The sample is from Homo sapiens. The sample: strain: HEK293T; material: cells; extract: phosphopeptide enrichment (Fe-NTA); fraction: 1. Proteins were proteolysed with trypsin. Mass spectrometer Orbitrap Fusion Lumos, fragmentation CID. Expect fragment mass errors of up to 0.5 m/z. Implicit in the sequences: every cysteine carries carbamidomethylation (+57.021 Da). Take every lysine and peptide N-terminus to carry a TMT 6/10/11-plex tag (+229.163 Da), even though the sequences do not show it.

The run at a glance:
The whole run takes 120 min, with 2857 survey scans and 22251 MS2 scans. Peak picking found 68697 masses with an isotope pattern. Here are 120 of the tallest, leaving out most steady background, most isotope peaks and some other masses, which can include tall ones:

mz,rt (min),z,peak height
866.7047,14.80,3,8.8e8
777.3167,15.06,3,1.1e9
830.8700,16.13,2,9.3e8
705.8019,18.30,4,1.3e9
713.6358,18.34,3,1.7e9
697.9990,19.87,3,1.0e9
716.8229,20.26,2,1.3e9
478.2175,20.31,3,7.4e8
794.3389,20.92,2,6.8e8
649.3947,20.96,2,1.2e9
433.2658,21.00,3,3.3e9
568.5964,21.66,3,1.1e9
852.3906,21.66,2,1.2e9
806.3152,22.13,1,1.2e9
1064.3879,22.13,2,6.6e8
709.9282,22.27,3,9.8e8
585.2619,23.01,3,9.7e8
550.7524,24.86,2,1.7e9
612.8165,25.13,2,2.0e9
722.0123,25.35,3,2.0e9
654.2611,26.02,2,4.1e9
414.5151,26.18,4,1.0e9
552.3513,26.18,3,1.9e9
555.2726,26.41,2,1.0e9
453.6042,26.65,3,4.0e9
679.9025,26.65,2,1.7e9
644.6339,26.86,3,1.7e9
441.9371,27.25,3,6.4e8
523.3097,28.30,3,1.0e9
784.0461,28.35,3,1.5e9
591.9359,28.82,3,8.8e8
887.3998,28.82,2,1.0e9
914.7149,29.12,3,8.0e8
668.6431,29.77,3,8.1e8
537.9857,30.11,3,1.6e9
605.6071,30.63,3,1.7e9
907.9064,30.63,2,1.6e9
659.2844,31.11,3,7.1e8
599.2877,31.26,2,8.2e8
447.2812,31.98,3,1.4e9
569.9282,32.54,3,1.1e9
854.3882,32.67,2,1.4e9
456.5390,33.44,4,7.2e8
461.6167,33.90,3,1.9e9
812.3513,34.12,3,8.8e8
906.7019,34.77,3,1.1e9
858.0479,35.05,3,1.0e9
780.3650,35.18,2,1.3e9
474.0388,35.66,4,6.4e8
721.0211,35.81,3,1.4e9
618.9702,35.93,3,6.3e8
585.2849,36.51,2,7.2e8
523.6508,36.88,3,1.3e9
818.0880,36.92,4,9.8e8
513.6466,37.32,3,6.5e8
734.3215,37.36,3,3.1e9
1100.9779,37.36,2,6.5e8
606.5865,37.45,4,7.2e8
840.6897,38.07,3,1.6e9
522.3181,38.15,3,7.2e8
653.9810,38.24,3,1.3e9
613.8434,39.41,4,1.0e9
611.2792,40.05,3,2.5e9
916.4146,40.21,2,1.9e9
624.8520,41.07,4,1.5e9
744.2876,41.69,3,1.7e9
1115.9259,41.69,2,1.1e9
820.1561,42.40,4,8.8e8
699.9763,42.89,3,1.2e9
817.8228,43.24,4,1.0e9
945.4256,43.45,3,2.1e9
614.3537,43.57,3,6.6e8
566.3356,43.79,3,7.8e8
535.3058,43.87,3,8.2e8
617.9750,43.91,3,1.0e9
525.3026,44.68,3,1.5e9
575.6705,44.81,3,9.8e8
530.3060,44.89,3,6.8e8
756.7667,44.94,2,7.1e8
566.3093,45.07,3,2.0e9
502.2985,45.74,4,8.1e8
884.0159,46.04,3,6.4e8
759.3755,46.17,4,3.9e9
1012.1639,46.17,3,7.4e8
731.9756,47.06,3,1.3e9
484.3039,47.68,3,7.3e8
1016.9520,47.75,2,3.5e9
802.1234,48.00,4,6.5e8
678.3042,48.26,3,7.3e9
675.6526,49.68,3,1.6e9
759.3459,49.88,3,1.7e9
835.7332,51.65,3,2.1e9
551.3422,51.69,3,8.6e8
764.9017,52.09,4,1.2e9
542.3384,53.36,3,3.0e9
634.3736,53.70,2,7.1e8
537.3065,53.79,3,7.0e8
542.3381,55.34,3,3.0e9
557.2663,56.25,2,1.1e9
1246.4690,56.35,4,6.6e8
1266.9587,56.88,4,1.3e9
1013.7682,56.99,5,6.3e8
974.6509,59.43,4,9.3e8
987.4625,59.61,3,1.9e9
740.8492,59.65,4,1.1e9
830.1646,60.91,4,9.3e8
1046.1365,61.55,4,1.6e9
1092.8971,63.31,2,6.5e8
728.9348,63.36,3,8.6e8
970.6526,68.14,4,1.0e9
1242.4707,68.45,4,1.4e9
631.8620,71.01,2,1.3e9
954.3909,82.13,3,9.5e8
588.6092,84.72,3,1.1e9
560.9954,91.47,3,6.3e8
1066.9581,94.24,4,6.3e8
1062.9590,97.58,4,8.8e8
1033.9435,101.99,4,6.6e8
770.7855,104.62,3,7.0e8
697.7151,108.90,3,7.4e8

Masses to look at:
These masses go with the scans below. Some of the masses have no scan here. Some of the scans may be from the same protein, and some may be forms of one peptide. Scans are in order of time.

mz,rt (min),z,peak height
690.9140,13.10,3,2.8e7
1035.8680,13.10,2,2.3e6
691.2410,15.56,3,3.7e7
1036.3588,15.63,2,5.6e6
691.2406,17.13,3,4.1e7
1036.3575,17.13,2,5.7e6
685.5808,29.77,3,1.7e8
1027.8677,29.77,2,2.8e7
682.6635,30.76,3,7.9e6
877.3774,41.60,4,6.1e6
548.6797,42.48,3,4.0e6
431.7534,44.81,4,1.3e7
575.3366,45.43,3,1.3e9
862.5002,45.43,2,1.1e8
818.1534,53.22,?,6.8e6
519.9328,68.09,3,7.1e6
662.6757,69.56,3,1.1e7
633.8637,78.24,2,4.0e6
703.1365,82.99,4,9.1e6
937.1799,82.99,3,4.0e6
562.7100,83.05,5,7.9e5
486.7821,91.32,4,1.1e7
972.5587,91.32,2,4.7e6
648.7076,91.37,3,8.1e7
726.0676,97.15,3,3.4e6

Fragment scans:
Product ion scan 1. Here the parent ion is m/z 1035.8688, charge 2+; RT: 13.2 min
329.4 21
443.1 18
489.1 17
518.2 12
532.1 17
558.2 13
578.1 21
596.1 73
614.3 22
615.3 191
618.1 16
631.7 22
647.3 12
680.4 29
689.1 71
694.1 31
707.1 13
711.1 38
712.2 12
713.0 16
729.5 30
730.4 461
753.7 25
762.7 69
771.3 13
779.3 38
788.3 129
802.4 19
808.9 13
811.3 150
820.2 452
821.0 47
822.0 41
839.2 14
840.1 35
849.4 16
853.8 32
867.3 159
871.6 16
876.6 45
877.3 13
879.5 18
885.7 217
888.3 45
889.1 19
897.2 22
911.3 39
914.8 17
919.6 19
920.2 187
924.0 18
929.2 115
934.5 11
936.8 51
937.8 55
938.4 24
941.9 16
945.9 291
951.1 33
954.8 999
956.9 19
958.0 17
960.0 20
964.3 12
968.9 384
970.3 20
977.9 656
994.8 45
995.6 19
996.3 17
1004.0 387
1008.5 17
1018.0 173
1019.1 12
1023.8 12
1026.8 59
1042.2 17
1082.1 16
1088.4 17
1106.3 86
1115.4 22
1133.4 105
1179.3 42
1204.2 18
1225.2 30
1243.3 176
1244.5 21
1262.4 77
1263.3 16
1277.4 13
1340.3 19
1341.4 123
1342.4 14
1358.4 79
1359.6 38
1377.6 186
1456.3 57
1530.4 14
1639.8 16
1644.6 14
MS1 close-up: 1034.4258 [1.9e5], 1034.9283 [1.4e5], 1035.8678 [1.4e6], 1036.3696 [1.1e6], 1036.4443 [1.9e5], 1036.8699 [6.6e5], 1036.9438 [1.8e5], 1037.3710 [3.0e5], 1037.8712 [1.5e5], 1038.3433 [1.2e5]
Marked peaks: 596.1 = y5-H3PO4 | 615.3 = b4 | 694.1 = y5 | 711.1 = y6-H3PO4 | 730.4 = b5 | 762.7 = b11^2+ | 811.3 = b12-H2O^2+ | 820.2 = b12^2+ | 840.1 = y7-H3PO4 | 867.3 = b6 | 885.7 = b13^2+ | 920.2 = y7-H2O or b14-H3PO4^2+ | 1026.8 = precursor-H2O^2+ | 1106.3 = y9-H3PO4 | 1115.4 = b8-H2O | 1133.4 = b8 | 1243.3 = y10-H3PO4 | 1262.4 = b9 | 1263.3 = b9 13C | 1341.4 = y10 | 1342.4 = y10 13C | 1358.4 = y11-H3PO4 | 1377.6 = b10 | 1456.3 = y11 | 1644.6 = y14-H3PO4
Shortlist:
1) VNGDDHHEEDM[Oxidation]DMS[Phospho]D - 0.99
Source protein: Serine/arginine-rich splicing factor 11 (SRSF11, Q05519)

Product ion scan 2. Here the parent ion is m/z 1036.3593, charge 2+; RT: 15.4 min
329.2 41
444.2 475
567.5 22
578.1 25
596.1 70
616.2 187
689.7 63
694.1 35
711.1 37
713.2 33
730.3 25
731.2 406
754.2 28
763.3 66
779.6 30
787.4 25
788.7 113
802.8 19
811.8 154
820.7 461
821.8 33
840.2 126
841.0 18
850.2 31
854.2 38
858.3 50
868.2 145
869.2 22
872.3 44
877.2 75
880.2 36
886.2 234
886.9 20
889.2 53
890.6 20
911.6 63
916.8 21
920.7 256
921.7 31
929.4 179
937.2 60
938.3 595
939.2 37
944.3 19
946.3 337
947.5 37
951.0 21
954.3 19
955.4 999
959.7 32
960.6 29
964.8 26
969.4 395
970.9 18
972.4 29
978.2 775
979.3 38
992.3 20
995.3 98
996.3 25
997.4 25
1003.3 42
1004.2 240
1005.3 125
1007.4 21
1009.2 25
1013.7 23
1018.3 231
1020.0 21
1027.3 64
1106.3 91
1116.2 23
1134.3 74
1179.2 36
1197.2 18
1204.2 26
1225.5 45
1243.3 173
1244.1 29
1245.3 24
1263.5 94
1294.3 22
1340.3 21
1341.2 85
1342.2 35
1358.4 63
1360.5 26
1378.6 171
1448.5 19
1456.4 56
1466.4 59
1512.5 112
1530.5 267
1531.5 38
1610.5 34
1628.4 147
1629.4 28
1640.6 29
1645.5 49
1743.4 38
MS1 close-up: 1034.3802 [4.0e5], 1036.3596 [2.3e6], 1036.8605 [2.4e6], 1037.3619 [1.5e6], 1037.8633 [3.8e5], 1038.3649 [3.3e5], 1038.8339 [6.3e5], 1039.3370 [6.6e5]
Compared with scan 1, this peptide measures about 0.98 Da heavier. Recurring here: scan 1's b12^2+, b13^2+, y5, y10 and y11.
Marked peaks: 329.2 = b1 | 444.2 = b2 | 596.1 = y5-H3PO4 | 616.2 = b4 | 694.1 = y5 | 711.1 = y6-H3PO4 | 713.2 = b5-H2O | 731.2 = b5 | 811.8 = b12-H2O^2+ | 820.7 = b12^2+ | 840.2 = y7-H3PO4 | 841.0 = y7-H3PO4 13C | 850.2 = b6-H2O | 868.2 = b6 | 869.2 = b6 13C | 872.3 = y14^2+ | 886.2 = b13^2+ | 920.7 = b14-H3PO4^2+ | 938.3 = y7 | 939.2 = y7 13C | 969.4 = y8-H3PO4 | 1106.3 = y9-H3PO4 | 1134.3 = b8 | 1204.2 = y9 | 1243.3 = y10-H3PO4 | 1244.1 = y10-H3PO4 13C | 1263.5 = b9 | 1341.2 = y10 | 1342.2 = y10 13C | 1358.4 = y11-H3PO4 | 1360.5 = b10-H2O | 1378.6 = b10 | 1456.4 = y11 | 1530.5 = y13-H3PO4 | 1531.5 = y13-H3PO4 13C | 1610.5 = y13-H2O | 1628.4 = y13 | 1629.4 = y13 13C | 1640.6 = b12 | 1645.5 = y14-H3PO4 | 1743.4 = y14
Shortlist:
1) VN[Deamidated]GDDHHEEDM[Oxidation]DMS[Phospho]D - 0.90
Source protein: Serine/arginine-rich splicing factor 11 (SRSF11, Q05519)

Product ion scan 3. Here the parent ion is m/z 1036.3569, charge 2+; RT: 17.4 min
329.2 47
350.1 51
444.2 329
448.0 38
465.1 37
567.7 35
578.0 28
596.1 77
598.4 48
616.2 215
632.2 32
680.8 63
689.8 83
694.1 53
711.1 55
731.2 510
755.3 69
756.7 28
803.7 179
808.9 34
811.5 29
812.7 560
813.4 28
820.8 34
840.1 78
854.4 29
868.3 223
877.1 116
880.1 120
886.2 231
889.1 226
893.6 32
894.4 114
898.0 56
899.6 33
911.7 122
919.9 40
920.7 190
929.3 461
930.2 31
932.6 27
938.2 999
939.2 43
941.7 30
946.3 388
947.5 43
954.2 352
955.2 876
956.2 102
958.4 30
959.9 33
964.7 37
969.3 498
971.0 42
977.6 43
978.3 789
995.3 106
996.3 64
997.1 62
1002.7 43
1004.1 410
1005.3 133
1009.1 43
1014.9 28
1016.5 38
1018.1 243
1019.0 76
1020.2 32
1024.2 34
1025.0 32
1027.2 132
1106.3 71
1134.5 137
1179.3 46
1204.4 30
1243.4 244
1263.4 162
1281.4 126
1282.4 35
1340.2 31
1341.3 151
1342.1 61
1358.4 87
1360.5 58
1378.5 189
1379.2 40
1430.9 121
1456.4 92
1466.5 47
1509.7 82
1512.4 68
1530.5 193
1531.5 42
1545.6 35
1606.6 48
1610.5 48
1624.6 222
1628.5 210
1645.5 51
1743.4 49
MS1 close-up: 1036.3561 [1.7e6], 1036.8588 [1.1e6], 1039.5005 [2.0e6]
The same precursor as scan 2, but 2 min later. A modification may sit on another residue here, which would move the fragments between the two sites. Shared peaks include that scan's b13^2+, y5, y7, y9, y10, y11, y13 and y14.
Marked peaks: 329.2 = b1 | 350.1 = y3-H3PO4 | 444.2 = b2 | 448.0 = y3 | 465.1 = y4-H3PO4 | 596.1 = y5-H3PO4 | 616.2 = b4 | 689.8 = b10^2+ | 694.1 = y5 | 711.1 = y6-H3PO4 | 731.2 = b5 | 812.7 = b12^2+ | 840.1 = y7-H3PO4 | 868.3 = b6 | 886.2 = b13^2+ | 920.7 = b14-H3PO4^2+ | 938.2 = y7 | 939.2 = y7 13C | 969.3 = y8-H3PO4 | 1027.2 = precursor-H2O^2+ | 1106.3 = y9-H3PO4 | 1134.5 = b8 | 1204.4 = y9 | 1243.4 = y10-H3PO4 | 1263.4 = b9 | 1341.3 = y10 | 1342.1 = y10 13C | 1358.4 = y11-H3PO4 | 1360.5 = b10-H2O | 1378.5 = b10 | 1456.4 = y11 | 1509.7 = b11 | 1530.5 = y13-H3PO4 | 1531.5 = y13-H3PO4 13C | 1606.6 = b12-H2O | 1610.5 = y13-H2O | 1624.6 = b12 | 1628.5 = y13 | 1645.5 = y14-H3PO4 | 1743.4 = y14
Shortlist:
1) VN[Deamidated]GDDHHEEDMDM[Oxidation]S[Phospho]D - 0.90
Source protein: Serine/arginine-rich splicing factor 11 (SRSF11, Q05519)

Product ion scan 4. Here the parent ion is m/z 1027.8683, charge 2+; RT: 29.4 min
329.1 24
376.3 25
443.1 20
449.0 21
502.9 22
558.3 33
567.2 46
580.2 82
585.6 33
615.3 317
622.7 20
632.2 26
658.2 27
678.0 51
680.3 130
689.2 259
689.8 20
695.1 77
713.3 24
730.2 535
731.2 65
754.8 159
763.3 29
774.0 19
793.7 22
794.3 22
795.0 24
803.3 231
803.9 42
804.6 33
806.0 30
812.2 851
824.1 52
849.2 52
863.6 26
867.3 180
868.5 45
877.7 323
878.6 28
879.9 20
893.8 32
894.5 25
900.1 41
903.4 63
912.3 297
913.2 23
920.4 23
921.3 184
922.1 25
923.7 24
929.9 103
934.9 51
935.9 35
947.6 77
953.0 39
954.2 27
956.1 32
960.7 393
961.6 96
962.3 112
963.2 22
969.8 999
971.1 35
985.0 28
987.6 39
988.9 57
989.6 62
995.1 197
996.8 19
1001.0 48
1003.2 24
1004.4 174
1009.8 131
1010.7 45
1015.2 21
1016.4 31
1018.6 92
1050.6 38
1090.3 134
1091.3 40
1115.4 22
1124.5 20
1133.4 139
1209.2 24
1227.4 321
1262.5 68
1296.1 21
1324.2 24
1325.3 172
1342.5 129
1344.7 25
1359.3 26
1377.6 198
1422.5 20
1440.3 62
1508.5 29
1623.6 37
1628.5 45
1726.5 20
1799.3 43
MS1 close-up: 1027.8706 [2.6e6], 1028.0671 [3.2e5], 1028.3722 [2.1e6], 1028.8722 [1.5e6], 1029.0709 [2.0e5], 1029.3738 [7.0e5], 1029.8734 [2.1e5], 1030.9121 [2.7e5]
Compared with scan 1, the neutral mass is about 16.00 Da lighter. The peaks in common include scan 1's b4, b5, b6, b8, b9 and b10. Shifted by that mass, divided by the ion's charge: scan 1's b11^2+ to 754.8, b12^2+ to 812.2, b13^2+ to 877.7, y5 to 678.0, y10 to 1325.3.
Marked peaks: 329.1 = b1 | 443.1 = b2 | 449.0 = y4-H3PO4 | 580.2 = y5-H3PO4 | 615.3 = b4 | 678.0 = y5 | 680.3 = b10-H2O^2+ | 689.2 = b10^2+ | 695.1 = y6-H3PO4 | 713.3 = b5-NH3 | 730.2 = b5 | 731.2 = b5 13C | 754.8 = b11^2+ | 803.3 = b12-H2O^2+ | 812.2 = b12^2+ | 867.3 = b6 | 868.5 = b6 13C | 877.7 = b13^2+ | 912.3 = b14-H3PO4^2+ | 1004.4 = b7 | 1018.6 = precursor-H2O^2+ | 1090.3 = y9-H3PO4 | 1091.3 = y9-H3PO4 13C | 1115.4 = b8-H2O | 1133.4 = b8 | 1227.4 = y10-H3PO4 | 1262.5 = b9 | 1325.3 = y10 | 1342.5 = y11-H3PO4 | 1377.6 = b10 | 1440.3 = y11 | 1508.5 = b11 | 1623.6 = b12 | 1628.5 = y14-H3PO4 | 1726.5 = y14
Shortlist:
1) VNGDDHHEEDMDMS[Phospho]D - 0.99
Source protein: Serine/arginine-rich splicing factor 11 (SRSF11, Q05519)

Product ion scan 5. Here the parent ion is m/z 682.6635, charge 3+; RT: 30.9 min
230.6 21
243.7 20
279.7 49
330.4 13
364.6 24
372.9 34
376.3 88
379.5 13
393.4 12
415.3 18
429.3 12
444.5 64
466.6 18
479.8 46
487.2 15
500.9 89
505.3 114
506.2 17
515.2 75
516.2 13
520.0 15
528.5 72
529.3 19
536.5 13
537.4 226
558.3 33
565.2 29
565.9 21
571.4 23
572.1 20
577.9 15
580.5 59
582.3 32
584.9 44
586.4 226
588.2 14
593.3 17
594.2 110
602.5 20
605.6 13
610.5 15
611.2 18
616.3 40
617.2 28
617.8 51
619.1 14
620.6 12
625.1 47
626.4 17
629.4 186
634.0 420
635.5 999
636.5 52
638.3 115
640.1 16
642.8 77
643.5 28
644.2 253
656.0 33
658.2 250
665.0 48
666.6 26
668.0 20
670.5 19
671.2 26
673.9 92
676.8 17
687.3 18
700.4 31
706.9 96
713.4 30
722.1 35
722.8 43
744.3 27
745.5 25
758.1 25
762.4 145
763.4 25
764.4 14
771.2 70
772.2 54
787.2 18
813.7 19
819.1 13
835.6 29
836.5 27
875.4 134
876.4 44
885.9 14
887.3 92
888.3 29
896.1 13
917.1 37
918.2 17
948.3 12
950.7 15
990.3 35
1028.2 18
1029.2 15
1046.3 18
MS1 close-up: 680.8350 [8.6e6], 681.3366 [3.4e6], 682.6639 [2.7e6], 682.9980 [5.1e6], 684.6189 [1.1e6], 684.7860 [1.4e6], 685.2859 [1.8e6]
Marked peaks: 364.6 = b5-H3PO4^2+ | 376.3 = y1 | 479.8 = b7-H3PO4^2+ | 505.3 = y2 | 506.2 = y2 13C | 537.4 = b8-H3PO4^2+ | 558.3 = b3 | 586.4 = b8^2+ | 594.2 = b9-H3PO4^2+ | 616.3 = y3-H2O | 634.0 = b9-H2O^2+ | 642.8 = b9^2+ | 658.2 = b10-H3PO4^2+ | 706.9 = b10^2+ | 762.4 = y4 | 763.4 = y4 13C | 875.4 = y5 | 876.4 = y5 13C
Shortlist:
1) RGDTS[Phospho]TEDIQEEK - 0.75
2) RGDT[Phospho]STEDIQEEK - 0.15
3) RGDTST[Phospho]EDIQEEK - 0.10
Source protein: C-myc promoter-binding protein (DENND4A, Q7Z401)

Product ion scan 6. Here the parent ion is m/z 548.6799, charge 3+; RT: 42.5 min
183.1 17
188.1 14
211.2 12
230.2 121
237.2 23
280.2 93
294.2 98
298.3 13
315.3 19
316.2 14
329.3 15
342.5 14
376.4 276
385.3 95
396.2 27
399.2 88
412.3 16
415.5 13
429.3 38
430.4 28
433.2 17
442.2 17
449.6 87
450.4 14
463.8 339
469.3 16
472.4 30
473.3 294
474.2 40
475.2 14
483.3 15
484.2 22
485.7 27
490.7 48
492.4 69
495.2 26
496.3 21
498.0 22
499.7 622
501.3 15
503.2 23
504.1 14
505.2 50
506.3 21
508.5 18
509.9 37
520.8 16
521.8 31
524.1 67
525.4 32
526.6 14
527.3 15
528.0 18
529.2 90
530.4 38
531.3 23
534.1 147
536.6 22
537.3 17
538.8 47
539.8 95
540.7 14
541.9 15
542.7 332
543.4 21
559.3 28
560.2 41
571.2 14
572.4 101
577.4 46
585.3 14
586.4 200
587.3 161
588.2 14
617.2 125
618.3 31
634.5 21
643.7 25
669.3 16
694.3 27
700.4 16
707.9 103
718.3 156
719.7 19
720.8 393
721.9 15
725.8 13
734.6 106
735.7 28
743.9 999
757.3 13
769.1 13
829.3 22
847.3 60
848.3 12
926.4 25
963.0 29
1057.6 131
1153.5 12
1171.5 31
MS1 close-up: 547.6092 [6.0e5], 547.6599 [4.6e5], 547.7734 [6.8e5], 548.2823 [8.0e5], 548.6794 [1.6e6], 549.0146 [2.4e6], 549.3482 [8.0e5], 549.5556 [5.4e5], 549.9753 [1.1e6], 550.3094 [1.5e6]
Marked peaks: 237.2 = y2^2+ | 294.2 = b1^2+ | 376.4 = y1 | 399.2 = b3^2+ | 463.8 = b4^2+ | 473.3 = y2 | 474.2 = y2 13C | 529.2 = y8^2+ | 534.1 = b6-H2O^2+ or b6-NH3^2+ | 560.2 = y3 | 586.4 = b7^2+ | 617.2 = y4 | 618.3 = y4 13C | 718.3 = y5 | 926.4 = b4 | 1057.6 = y8 | 1171.5 = b7
Shortlist:
1) KPIETGSPK - 0.98
Source protein: Serine/arginine-rich splicing factor 11 (SRSF11, Q05519)

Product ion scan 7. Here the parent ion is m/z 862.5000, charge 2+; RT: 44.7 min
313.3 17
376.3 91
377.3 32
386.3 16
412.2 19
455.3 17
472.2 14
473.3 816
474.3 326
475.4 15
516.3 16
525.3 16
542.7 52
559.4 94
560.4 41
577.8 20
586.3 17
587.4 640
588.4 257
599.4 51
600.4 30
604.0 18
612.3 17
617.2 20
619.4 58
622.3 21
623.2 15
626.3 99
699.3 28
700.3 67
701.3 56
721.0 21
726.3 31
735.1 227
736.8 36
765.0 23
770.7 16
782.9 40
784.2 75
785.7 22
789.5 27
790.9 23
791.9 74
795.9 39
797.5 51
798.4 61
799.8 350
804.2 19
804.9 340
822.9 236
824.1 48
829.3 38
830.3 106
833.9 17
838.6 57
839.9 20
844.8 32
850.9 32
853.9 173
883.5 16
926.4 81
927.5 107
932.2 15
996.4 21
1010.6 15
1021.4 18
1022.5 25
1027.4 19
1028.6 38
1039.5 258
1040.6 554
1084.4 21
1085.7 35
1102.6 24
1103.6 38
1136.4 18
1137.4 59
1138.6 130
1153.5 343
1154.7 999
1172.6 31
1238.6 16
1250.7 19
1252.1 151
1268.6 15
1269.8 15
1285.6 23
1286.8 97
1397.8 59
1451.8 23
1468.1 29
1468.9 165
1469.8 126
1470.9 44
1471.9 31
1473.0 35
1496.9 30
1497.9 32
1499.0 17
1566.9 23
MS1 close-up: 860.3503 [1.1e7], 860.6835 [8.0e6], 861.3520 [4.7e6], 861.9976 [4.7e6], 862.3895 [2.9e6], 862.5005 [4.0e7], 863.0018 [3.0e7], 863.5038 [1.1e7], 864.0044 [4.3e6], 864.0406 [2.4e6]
Relative to scan 6, this peptide measures about 79.97 Da heavier. The peaks in common include that scan's b4, y1 and y2. Moved by the same mass: that scan's y5 to 798.4.
Marked peaks: 376.3 = y1 | 377.3 = y1 13C | 473.3 = y2 | 474.3 = y2 13C | 559.4 = a1 | 587.4 = b1 | 588.4 = b1 13C | 599.4 = y4-H3PO4 | 622.3 = y3-H2O | 626.3 = b7^2+ or b8-H3PO4^2+ | 700.3 = y5-H3PO4 | 797.5 = b3 | 798.4 = y5 | 926.4 = b4 | 927.5 = y6 | 1022.5 = y7-H2O | 1039.5 = y8-H3PO4 | 1040.6 = y7 | 1250.7 = b8-H3PO4
Shortlist:
1) KPIETGS[Phospho]PK - 0.98
Source protein: Serine/arginine-rich splicing factor 11 (SRSF11, Q05519)

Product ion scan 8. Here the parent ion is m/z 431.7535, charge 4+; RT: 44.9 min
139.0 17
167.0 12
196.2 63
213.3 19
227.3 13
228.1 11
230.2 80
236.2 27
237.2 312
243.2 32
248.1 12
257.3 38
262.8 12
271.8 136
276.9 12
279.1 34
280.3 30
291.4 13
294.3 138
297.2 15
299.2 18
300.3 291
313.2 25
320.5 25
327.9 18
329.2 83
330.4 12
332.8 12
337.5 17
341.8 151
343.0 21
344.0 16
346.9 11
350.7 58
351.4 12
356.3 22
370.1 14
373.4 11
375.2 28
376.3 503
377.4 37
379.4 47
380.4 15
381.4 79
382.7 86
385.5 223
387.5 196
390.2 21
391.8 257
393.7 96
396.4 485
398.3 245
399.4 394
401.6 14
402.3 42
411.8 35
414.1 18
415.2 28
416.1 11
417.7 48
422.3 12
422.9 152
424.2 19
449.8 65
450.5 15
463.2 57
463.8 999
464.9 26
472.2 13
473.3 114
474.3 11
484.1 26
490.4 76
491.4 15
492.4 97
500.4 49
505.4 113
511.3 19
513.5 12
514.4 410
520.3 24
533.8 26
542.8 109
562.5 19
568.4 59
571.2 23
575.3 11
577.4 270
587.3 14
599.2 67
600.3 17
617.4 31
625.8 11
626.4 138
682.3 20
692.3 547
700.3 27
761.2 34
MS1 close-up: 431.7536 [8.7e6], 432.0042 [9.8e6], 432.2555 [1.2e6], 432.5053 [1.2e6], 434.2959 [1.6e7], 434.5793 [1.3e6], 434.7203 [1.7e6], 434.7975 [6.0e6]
Relative to scan 6, the neutral mass is about 79.97 Da heavier. The peaks in common include scan 6's b1^2+, b4^2+, y1, y2 and y2^2+. Shifted by that mass, divided by the ion's charge: scan 6's b7^2+ to 626.4.
Marked peaks: 237.2 = y2^2+ | 271.8 = y3-H3PO4^2+ | 294.3 = b1^2+ | 300.3 = y4-H3PO4^2+ | 350.7 = y5-H3PO4^2+ | 376.3 = y1 | 377.4 = y1 13C | 399.4 = b3^2+ or y5^2+ | 415.2 = y6-H3PO4^2+ | 463.8 = b4^2+ | 473.3 = y2 | 474.3 = y2 13C | 505.4 = b5-H2O^2+ | 514.4 = b5^2+ | 520.3 = y8-H3PO4^2+ | 542.8 = b6^2+ | 577.4 = b7-H3PO4^2+ | 626.4 = b7^2+
Shortlist:
1) KPIETGS[Phospho]PK - 0.95
Source protein: Serine/arginine-rich splicing factor 11 (SRSF11, Q05519)

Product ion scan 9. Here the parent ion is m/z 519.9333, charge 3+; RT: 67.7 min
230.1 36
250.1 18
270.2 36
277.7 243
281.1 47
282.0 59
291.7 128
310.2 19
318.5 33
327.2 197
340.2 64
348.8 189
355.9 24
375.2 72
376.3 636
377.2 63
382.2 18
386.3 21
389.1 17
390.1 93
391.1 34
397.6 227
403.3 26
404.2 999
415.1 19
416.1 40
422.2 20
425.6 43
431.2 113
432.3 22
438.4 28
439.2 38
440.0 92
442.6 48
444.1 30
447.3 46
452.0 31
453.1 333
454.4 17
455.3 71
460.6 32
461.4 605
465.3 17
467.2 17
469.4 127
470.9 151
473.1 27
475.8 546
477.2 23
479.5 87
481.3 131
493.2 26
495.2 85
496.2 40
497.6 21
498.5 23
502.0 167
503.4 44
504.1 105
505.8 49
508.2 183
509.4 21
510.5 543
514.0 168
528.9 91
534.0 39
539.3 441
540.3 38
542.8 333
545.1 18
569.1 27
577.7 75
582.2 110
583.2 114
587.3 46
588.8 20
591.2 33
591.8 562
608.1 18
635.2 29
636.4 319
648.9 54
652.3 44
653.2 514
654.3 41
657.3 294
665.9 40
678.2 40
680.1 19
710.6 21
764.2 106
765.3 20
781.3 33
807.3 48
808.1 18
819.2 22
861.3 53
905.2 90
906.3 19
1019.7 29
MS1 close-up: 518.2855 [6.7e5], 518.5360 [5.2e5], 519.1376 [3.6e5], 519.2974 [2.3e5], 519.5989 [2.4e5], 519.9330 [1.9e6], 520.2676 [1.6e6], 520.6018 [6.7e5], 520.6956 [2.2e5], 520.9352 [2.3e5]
Marked peaks: 327.2 = y3^2+ | 376.3 = y1 | 377.2 = y1 13C | 404.2 = b5-H3PO4^2+ | 416.1 = b1 | 440.0 = y5^2+ | 453.1 = b5^2+ | 461.4 = b6-H3PO4^2+ | 510.5 = b6^2+ | 514.0 = precursor-H2O^3+ | 539.3 = y2 | 540.3 = y2 13C | 542.8 = b7-H3PO4^2+ | 582.2 = b3-H3PO4 | 583.2 = b2 | 591.8 = b7^2+ | 652.3 = a3 | 653.2 = y3 | 654.3 = y3 13C | 781.3 = y4 | 807.3 = b5-H3PO4 | 808.1 = b5-H3PO4 13C | 905.2 = b5 | 906.3 = b5 13C
Shortlist:
1) WS[Phospho]PPQNYK - 0.99
Source protein: Abscission/NoCut checkpoint regulator (ZFYVE19, Q96K21)

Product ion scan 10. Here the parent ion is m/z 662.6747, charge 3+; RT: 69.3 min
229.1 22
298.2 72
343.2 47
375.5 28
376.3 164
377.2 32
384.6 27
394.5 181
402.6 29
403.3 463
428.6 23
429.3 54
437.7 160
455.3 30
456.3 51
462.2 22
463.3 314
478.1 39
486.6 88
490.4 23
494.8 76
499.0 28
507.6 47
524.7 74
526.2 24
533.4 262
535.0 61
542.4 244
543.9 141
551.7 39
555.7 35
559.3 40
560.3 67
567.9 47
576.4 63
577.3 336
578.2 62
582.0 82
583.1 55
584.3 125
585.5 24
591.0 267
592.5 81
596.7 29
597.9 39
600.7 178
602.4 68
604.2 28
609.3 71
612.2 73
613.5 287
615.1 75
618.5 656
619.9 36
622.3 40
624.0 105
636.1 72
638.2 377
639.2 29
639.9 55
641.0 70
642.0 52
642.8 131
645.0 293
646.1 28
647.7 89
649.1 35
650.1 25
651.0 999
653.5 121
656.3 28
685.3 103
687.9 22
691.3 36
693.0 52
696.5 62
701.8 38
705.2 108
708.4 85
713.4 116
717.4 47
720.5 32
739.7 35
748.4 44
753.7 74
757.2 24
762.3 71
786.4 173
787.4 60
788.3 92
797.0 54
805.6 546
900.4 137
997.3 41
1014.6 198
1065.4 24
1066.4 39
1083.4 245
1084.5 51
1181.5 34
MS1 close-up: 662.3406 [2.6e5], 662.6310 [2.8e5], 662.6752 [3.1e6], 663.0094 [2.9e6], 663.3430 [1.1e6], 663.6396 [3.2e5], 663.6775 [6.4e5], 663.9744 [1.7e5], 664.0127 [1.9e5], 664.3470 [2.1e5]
Marked peaks: 343.2 = b1 | 376.3 = y1 | 377.2 = y1 13C | 403.3 = y5^2+ | 437.7 = y6-H3PO4^2+ | 456.3 = b2 | 463.3 = y2 | 486.6 = y6^2+ | 542.4 = b8-H3PO4^2+ | 543.9 = y7^2+ | 559.3 = y3-H2O | 577.3 = y3 | 578.2 = y3 13C | 584.3 = b3 | 585.5 = b3 13C | 591.0 = b9-H3PO4^2+ | 600.7 = y8^2+ | 651.0 = y9^2+ | 685.3 = b4 | 701.8 = y10^2+ | 705.2 = b10^2+ | 708.4 = y4 | 713.4 = b11-H3PO4^2+ | 786.4 = b5 | 805.6 = y5 or b12^2+ | 900.4 = b6 | 1014.6 = b7 | 1083.4 = b8-H3PO4 | 1084.5 = b8-H3PO4 13C | 1181.5 = b8
Shortlist:
1) LLQTTNNS[Phospho]PMNSK - 0.99
Source protein: GTP-binding protein 1 (GTPBP1, O00178)

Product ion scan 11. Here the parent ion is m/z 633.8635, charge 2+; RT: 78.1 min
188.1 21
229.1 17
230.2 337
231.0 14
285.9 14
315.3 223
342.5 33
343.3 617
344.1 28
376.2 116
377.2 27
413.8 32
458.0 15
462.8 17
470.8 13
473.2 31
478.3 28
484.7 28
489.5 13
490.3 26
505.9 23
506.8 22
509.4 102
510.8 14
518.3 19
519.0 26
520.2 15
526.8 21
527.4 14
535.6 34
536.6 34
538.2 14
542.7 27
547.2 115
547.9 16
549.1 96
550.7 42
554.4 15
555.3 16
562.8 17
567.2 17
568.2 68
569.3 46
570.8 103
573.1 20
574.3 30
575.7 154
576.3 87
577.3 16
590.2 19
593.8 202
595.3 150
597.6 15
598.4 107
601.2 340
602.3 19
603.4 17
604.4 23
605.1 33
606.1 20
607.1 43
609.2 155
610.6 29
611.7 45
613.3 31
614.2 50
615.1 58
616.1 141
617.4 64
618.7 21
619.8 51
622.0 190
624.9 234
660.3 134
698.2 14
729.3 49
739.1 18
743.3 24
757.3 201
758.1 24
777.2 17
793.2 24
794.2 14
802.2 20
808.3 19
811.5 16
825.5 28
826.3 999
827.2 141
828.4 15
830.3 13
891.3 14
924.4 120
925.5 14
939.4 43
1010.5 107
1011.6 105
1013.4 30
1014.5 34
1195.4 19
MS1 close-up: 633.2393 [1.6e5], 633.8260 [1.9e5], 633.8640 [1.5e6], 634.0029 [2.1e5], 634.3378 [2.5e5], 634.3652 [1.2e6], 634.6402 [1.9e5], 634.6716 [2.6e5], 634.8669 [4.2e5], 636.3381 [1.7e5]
Marked peaks: 315.3 = a1 | 343.3 = b1 | 376.2 = y1 | 377.2 = y1 13C | 413.8 = y6-H3PO4^2+ | 473.2 = y2-NH3 | 490.3 = y2 | 547.2 = y3 | 624.9 = precursor-H2O^2+ | 660.3 = y4 | 729.3 = y5-H3PO4 | 826.3 = y6-H3PO4 | 827.2 = y6-H3PO4 13C | 924.4 = y6 | 925.5 = y6 13C
Shortlist:
1) LPS[Phospho]LGNK - 0.99
Source protein: Cystine/glutamate transporter (SLC7A11, Q9UPY5)

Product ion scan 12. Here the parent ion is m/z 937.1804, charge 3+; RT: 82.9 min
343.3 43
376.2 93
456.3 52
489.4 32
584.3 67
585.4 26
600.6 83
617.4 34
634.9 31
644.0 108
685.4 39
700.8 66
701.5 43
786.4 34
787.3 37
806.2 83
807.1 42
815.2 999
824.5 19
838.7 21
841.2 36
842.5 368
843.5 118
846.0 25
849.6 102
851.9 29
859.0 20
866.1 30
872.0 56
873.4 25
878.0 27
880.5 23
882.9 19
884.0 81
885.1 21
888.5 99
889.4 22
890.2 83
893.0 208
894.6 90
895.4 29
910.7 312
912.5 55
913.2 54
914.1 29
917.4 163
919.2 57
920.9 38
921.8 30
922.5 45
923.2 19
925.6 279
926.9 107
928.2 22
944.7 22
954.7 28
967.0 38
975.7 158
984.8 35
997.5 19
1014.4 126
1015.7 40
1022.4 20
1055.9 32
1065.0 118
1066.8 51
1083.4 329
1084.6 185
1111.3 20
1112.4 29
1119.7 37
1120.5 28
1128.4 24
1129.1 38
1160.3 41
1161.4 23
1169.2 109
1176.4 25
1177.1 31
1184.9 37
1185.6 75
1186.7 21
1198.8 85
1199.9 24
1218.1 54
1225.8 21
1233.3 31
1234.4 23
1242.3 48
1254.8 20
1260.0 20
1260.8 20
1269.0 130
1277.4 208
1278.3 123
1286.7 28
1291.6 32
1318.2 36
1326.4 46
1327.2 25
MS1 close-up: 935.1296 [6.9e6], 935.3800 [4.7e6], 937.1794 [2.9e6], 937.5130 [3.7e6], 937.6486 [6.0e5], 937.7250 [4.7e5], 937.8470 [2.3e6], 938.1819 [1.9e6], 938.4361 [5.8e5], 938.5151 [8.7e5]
Relative to scan 10, the neutral mass is about 823.52 Da heavier. The peaks in common include that scan's b2, b3, b4, b5, b7 and y1. Moved by the same mass, divided by the ion's charge: scan 10's y2 to 1286.7 (y7 here), y5^2+ to 815.2 (y10^2+ here).
Marked peaks: 376.2 = y1 | 456.3 = b2 | 489.4 = y2 | 584.3 = b3 | 585.4 = b3 13C | 600.6 = y6^2+ | 617.4 = y3 | 644.0 = y7^2+ | 685.4 = b4 | 786.4 = b5 | 806.2 = b12^2+ or y10-H2O^2+ | 815.2 = y10^2+ | 842.5 = y5 | 843.5 = y5 13C | 849.6 = y11-H3PO4^2+ | 1014.4 = b7 | 1083.4 = b8-H3PO4 | 1084.6 = b8-H3PO4 13C | 1286.7 = y7
Shortlist:
1) LLQTTNNS[Phospho]PMNSKPQQIK - 0.98
Source protein: GTP-binding protein 1 (GTPBP1, O00178)

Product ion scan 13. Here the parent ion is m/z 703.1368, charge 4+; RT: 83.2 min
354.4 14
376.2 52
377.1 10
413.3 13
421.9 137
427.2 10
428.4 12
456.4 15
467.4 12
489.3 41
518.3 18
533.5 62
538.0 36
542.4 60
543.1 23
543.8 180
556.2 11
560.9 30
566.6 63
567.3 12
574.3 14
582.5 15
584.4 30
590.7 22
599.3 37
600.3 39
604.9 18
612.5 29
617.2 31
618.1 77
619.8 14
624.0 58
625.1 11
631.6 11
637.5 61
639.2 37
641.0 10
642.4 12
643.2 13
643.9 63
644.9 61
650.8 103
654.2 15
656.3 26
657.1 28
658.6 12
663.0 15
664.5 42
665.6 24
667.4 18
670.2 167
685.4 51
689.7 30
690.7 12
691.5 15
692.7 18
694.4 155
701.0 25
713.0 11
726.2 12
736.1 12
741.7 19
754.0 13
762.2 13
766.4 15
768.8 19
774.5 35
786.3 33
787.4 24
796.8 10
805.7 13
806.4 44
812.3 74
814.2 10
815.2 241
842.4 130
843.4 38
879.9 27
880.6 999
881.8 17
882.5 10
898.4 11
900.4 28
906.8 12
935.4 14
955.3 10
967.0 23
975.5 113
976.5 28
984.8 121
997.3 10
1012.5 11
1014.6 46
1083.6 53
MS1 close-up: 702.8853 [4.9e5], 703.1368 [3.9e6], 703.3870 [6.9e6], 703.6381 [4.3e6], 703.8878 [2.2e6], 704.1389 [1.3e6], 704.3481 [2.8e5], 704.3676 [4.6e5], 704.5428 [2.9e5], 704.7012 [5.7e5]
The same neutral mass as scan 12, at another charge and at about the same time. Shared peaks include that scan's b3, b4, b5, y1, y2, y5 and y10^2+.
Marked peaks: 376.2 = y1 | 377.1 = y1 13C | 421.9 = y5^2+ | 489.3 = y2 | 543.8 = y10^3+ | 584.4 = b3 | 656.3 = b10-H3PO4^2+ | 685.4 = b4 | 786.3 = b5 | 815.2 = y10^2+ | 842.4 = y5 | 843.4 = y5 13C | 900.4 = b6 | 975.5 = b13-H2O^2+ | 984.8 = b13^2+ | 1083.6 = b8-H3PO4
Shortlist:
1) LLQTTNNS[Phospho]PMNSKPQQIK - 0.99
Source protein: GTP-binding protein 1 (GTPBP1, O00178)

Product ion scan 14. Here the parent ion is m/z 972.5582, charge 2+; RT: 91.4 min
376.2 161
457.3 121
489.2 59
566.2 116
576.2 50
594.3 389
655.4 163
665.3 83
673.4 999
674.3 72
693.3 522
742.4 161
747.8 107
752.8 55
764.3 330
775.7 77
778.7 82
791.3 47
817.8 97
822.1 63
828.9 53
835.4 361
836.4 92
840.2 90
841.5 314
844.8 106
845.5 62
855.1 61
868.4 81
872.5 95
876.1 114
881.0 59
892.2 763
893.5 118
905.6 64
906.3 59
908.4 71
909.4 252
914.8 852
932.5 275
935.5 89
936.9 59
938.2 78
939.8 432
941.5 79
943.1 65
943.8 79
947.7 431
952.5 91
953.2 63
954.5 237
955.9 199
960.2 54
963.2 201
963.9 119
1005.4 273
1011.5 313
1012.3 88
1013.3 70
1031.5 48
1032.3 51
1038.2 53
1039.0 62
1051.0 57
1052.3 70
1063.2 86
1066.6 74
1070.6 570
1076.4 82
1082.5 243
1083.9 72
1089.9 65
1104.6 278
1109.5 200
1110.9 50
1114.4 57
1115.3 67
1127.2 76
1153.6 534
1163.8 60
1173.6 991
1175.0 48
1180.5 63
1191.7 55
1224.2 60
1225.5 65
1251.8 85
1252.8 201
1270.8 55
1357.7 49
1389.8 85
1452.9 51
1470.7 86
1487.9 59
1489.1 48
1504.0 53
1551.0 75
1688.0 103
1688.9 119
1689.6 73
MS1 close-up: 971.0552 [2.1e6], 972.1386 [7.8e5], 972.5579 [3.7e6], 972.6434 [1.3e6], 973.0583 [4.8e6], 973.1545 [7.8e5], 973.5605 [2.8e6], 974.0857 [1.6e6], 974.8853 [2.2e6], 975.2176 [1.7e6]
Marked peaks: 376.2 = y1 | 457.3 = b2 | 489.2 = y2 | 566.2 = a3 | 594.3 = b3 | 655.4 = y4-H2O | 665.3 = a4 | 673.4 = y4 | 674.3 = y4 13C | 693.3 = b4 | 742.4 = y5-H3PO4 | 764.3 = b5 | 835.4 = b6 | 836.4 = b6 13C | 841.5 = y6-H3PO4 | 954.5 = y7-H3PO4 | 1005.4 = b8 | 1011.5 = y8-H3PO4 | 1012.3 = y8-H3PO4 13C | 1082.5 = y9-H3PO4 | 1104.6 = b9 | 1109.5 = y8 | 1153.6 = y10-H3PO4 | 1173.6 = b10-H3PO4 | 1180.5 = y9 | 1252.8 = y11-H3PO4 | 1357.7 = b12-H3PO4 | 1389.8 = y12-H3PO4 | 1470.7 = y12-NH3 or b13-H3PO4
Shortlist:
1) LNHVAAGLVS[Phospho]PSLK - 0.85
2) LNHVAAGLVSPS[Phospho]LK - 0.10
Source protein: Serine/arginine-rich splicing factor 11 (SRSF11, Q05519)

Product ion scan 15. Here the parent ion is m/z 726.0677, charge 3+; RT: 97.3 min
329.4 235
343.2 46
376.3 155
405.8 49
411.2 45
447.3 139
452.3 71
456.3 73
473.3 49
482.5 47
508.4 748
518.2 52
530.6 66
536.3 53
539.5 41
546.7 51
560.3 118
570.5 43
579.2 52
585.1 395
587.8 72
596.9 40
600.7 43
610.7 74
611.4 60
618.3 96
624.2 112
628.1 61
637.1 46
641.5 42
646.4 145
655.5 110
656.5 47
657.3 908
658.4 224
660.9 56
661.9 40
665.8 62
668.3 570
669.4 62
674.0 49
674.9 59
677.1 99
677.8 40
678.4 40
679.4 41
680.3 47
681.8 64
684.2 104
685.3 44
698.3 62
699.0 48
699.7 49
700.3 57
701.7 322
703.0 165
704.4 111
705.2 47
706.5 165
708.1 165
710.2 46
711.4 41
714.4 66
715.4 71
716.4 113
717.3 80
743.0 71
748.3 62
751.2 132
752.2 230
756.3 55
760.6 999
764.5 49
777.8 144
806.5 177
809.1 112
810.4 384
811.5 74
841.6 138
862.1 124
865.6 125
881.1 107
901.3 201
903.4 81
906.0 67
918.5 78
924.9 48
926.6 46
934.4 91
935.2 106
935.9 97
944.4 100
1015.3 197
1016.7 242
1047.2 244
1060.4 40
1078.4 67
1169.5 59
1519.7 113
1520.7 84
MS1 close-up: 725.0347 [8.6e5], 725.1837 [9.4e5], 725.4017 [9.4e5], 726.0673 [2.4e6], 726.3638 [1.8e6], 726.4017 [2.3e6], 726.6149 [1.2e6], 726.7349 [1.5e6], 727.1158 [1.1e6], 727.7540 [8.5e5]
Marked peaks: none
Shortlist: no confident match

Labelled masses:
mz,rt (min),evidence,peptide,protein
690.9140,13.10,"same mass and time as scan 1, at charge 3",VNGDDHHEEDM[Oxidation]DMS[Phospho]D,SRSF11
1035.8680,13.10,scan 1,VNGDDHHEEDM[Oxidation]DMS[Phospho]D,SRSF11
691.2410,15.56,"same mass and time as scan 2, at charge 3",VN[Deamidated]GDDHHEEDM[Oxidation]DMS[Phospho]D,SRSF11
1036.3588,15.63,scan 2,VN[Deamidated]GDDHHEEDM[Oxidation]DMS[Phospho]D,SRSF11
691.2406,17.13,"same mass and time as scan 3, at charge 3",VN[Deamidated]GDDHHEEDMDM[Oxidation]S[Phospho]D,SRSF11
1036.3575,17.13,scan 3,VN[Deamidated]GDDHHEEDMDM[Oxidation]S[Phospho]D,SRSF11
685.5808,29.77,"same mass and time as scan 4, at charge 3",VNGDDHHEEDMDMS[Phospho]D,SRSF11
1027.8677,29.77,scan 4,VNGDDHHEEDMDMS[Phospho]D,SRSF11
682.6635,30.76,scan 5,RGDTS[Phospho]TEDIQEEK (site uncertain),DENND4A
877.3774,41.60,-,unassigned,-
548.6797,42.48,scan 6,KPIETGSPK,SRSF11
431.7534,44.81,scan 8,KPIETGS[Phospho]PK,SRSF11
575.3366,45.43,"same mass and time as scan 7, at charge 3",KPIETGS[Phospho]PK,SRSF11
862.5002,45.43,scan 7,KPIETGS[Phospho]PK,SRSF11
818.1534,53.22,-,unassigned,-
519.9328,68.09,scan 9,WS[Phospho]PPQNYK,ZFYVE19
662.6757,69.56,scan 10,LLQTTNNS[Phospho]PMNSK,GTPBP1
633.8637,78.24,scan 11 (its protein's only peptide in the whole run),LPS[Phospho]LGNK,SLC7A11 (rests on one peptide)
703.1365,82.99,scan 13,LLQTTNNS[Phospho]PMNSKPQQIK,GTPBP1
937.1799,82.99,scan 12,LLQTTNNS[Phospho]PMNSKPQQIK,GTPBP1
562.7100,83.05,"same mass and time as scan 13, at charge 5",LLQTTNNS[Phospho]PMNSKPQQIK,GTPBP1
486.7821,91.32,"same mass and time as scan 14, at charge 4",LNHVAAGLVS[Phospho]PSLK (site uncertain),SRSF11
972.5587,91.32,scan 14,LNHVAAGLVS[Phospho]PSLK (site uncertain),SRSF11
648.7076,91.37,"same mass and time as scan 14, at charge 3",LNHVAAGLVS[Phospho]PSLK (site uncertain),SRSF11
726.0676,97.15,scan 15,unassigned,-

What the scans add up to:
- Scans 1, 2, 3, 4, 6, 7, 8 and 14: 3 peptides of Serine/arginine-rich splicing factor 11 (SRSF11, Q05519). These scans cover residues 198-211, 443-451 and 470-484 of its 484 residues.
- Scans 10, 12 and 13: 2 peptides of GTP-binding protein 1 (GTPBP1, O00178). These scans cover residues 573-590 of its 669 residues.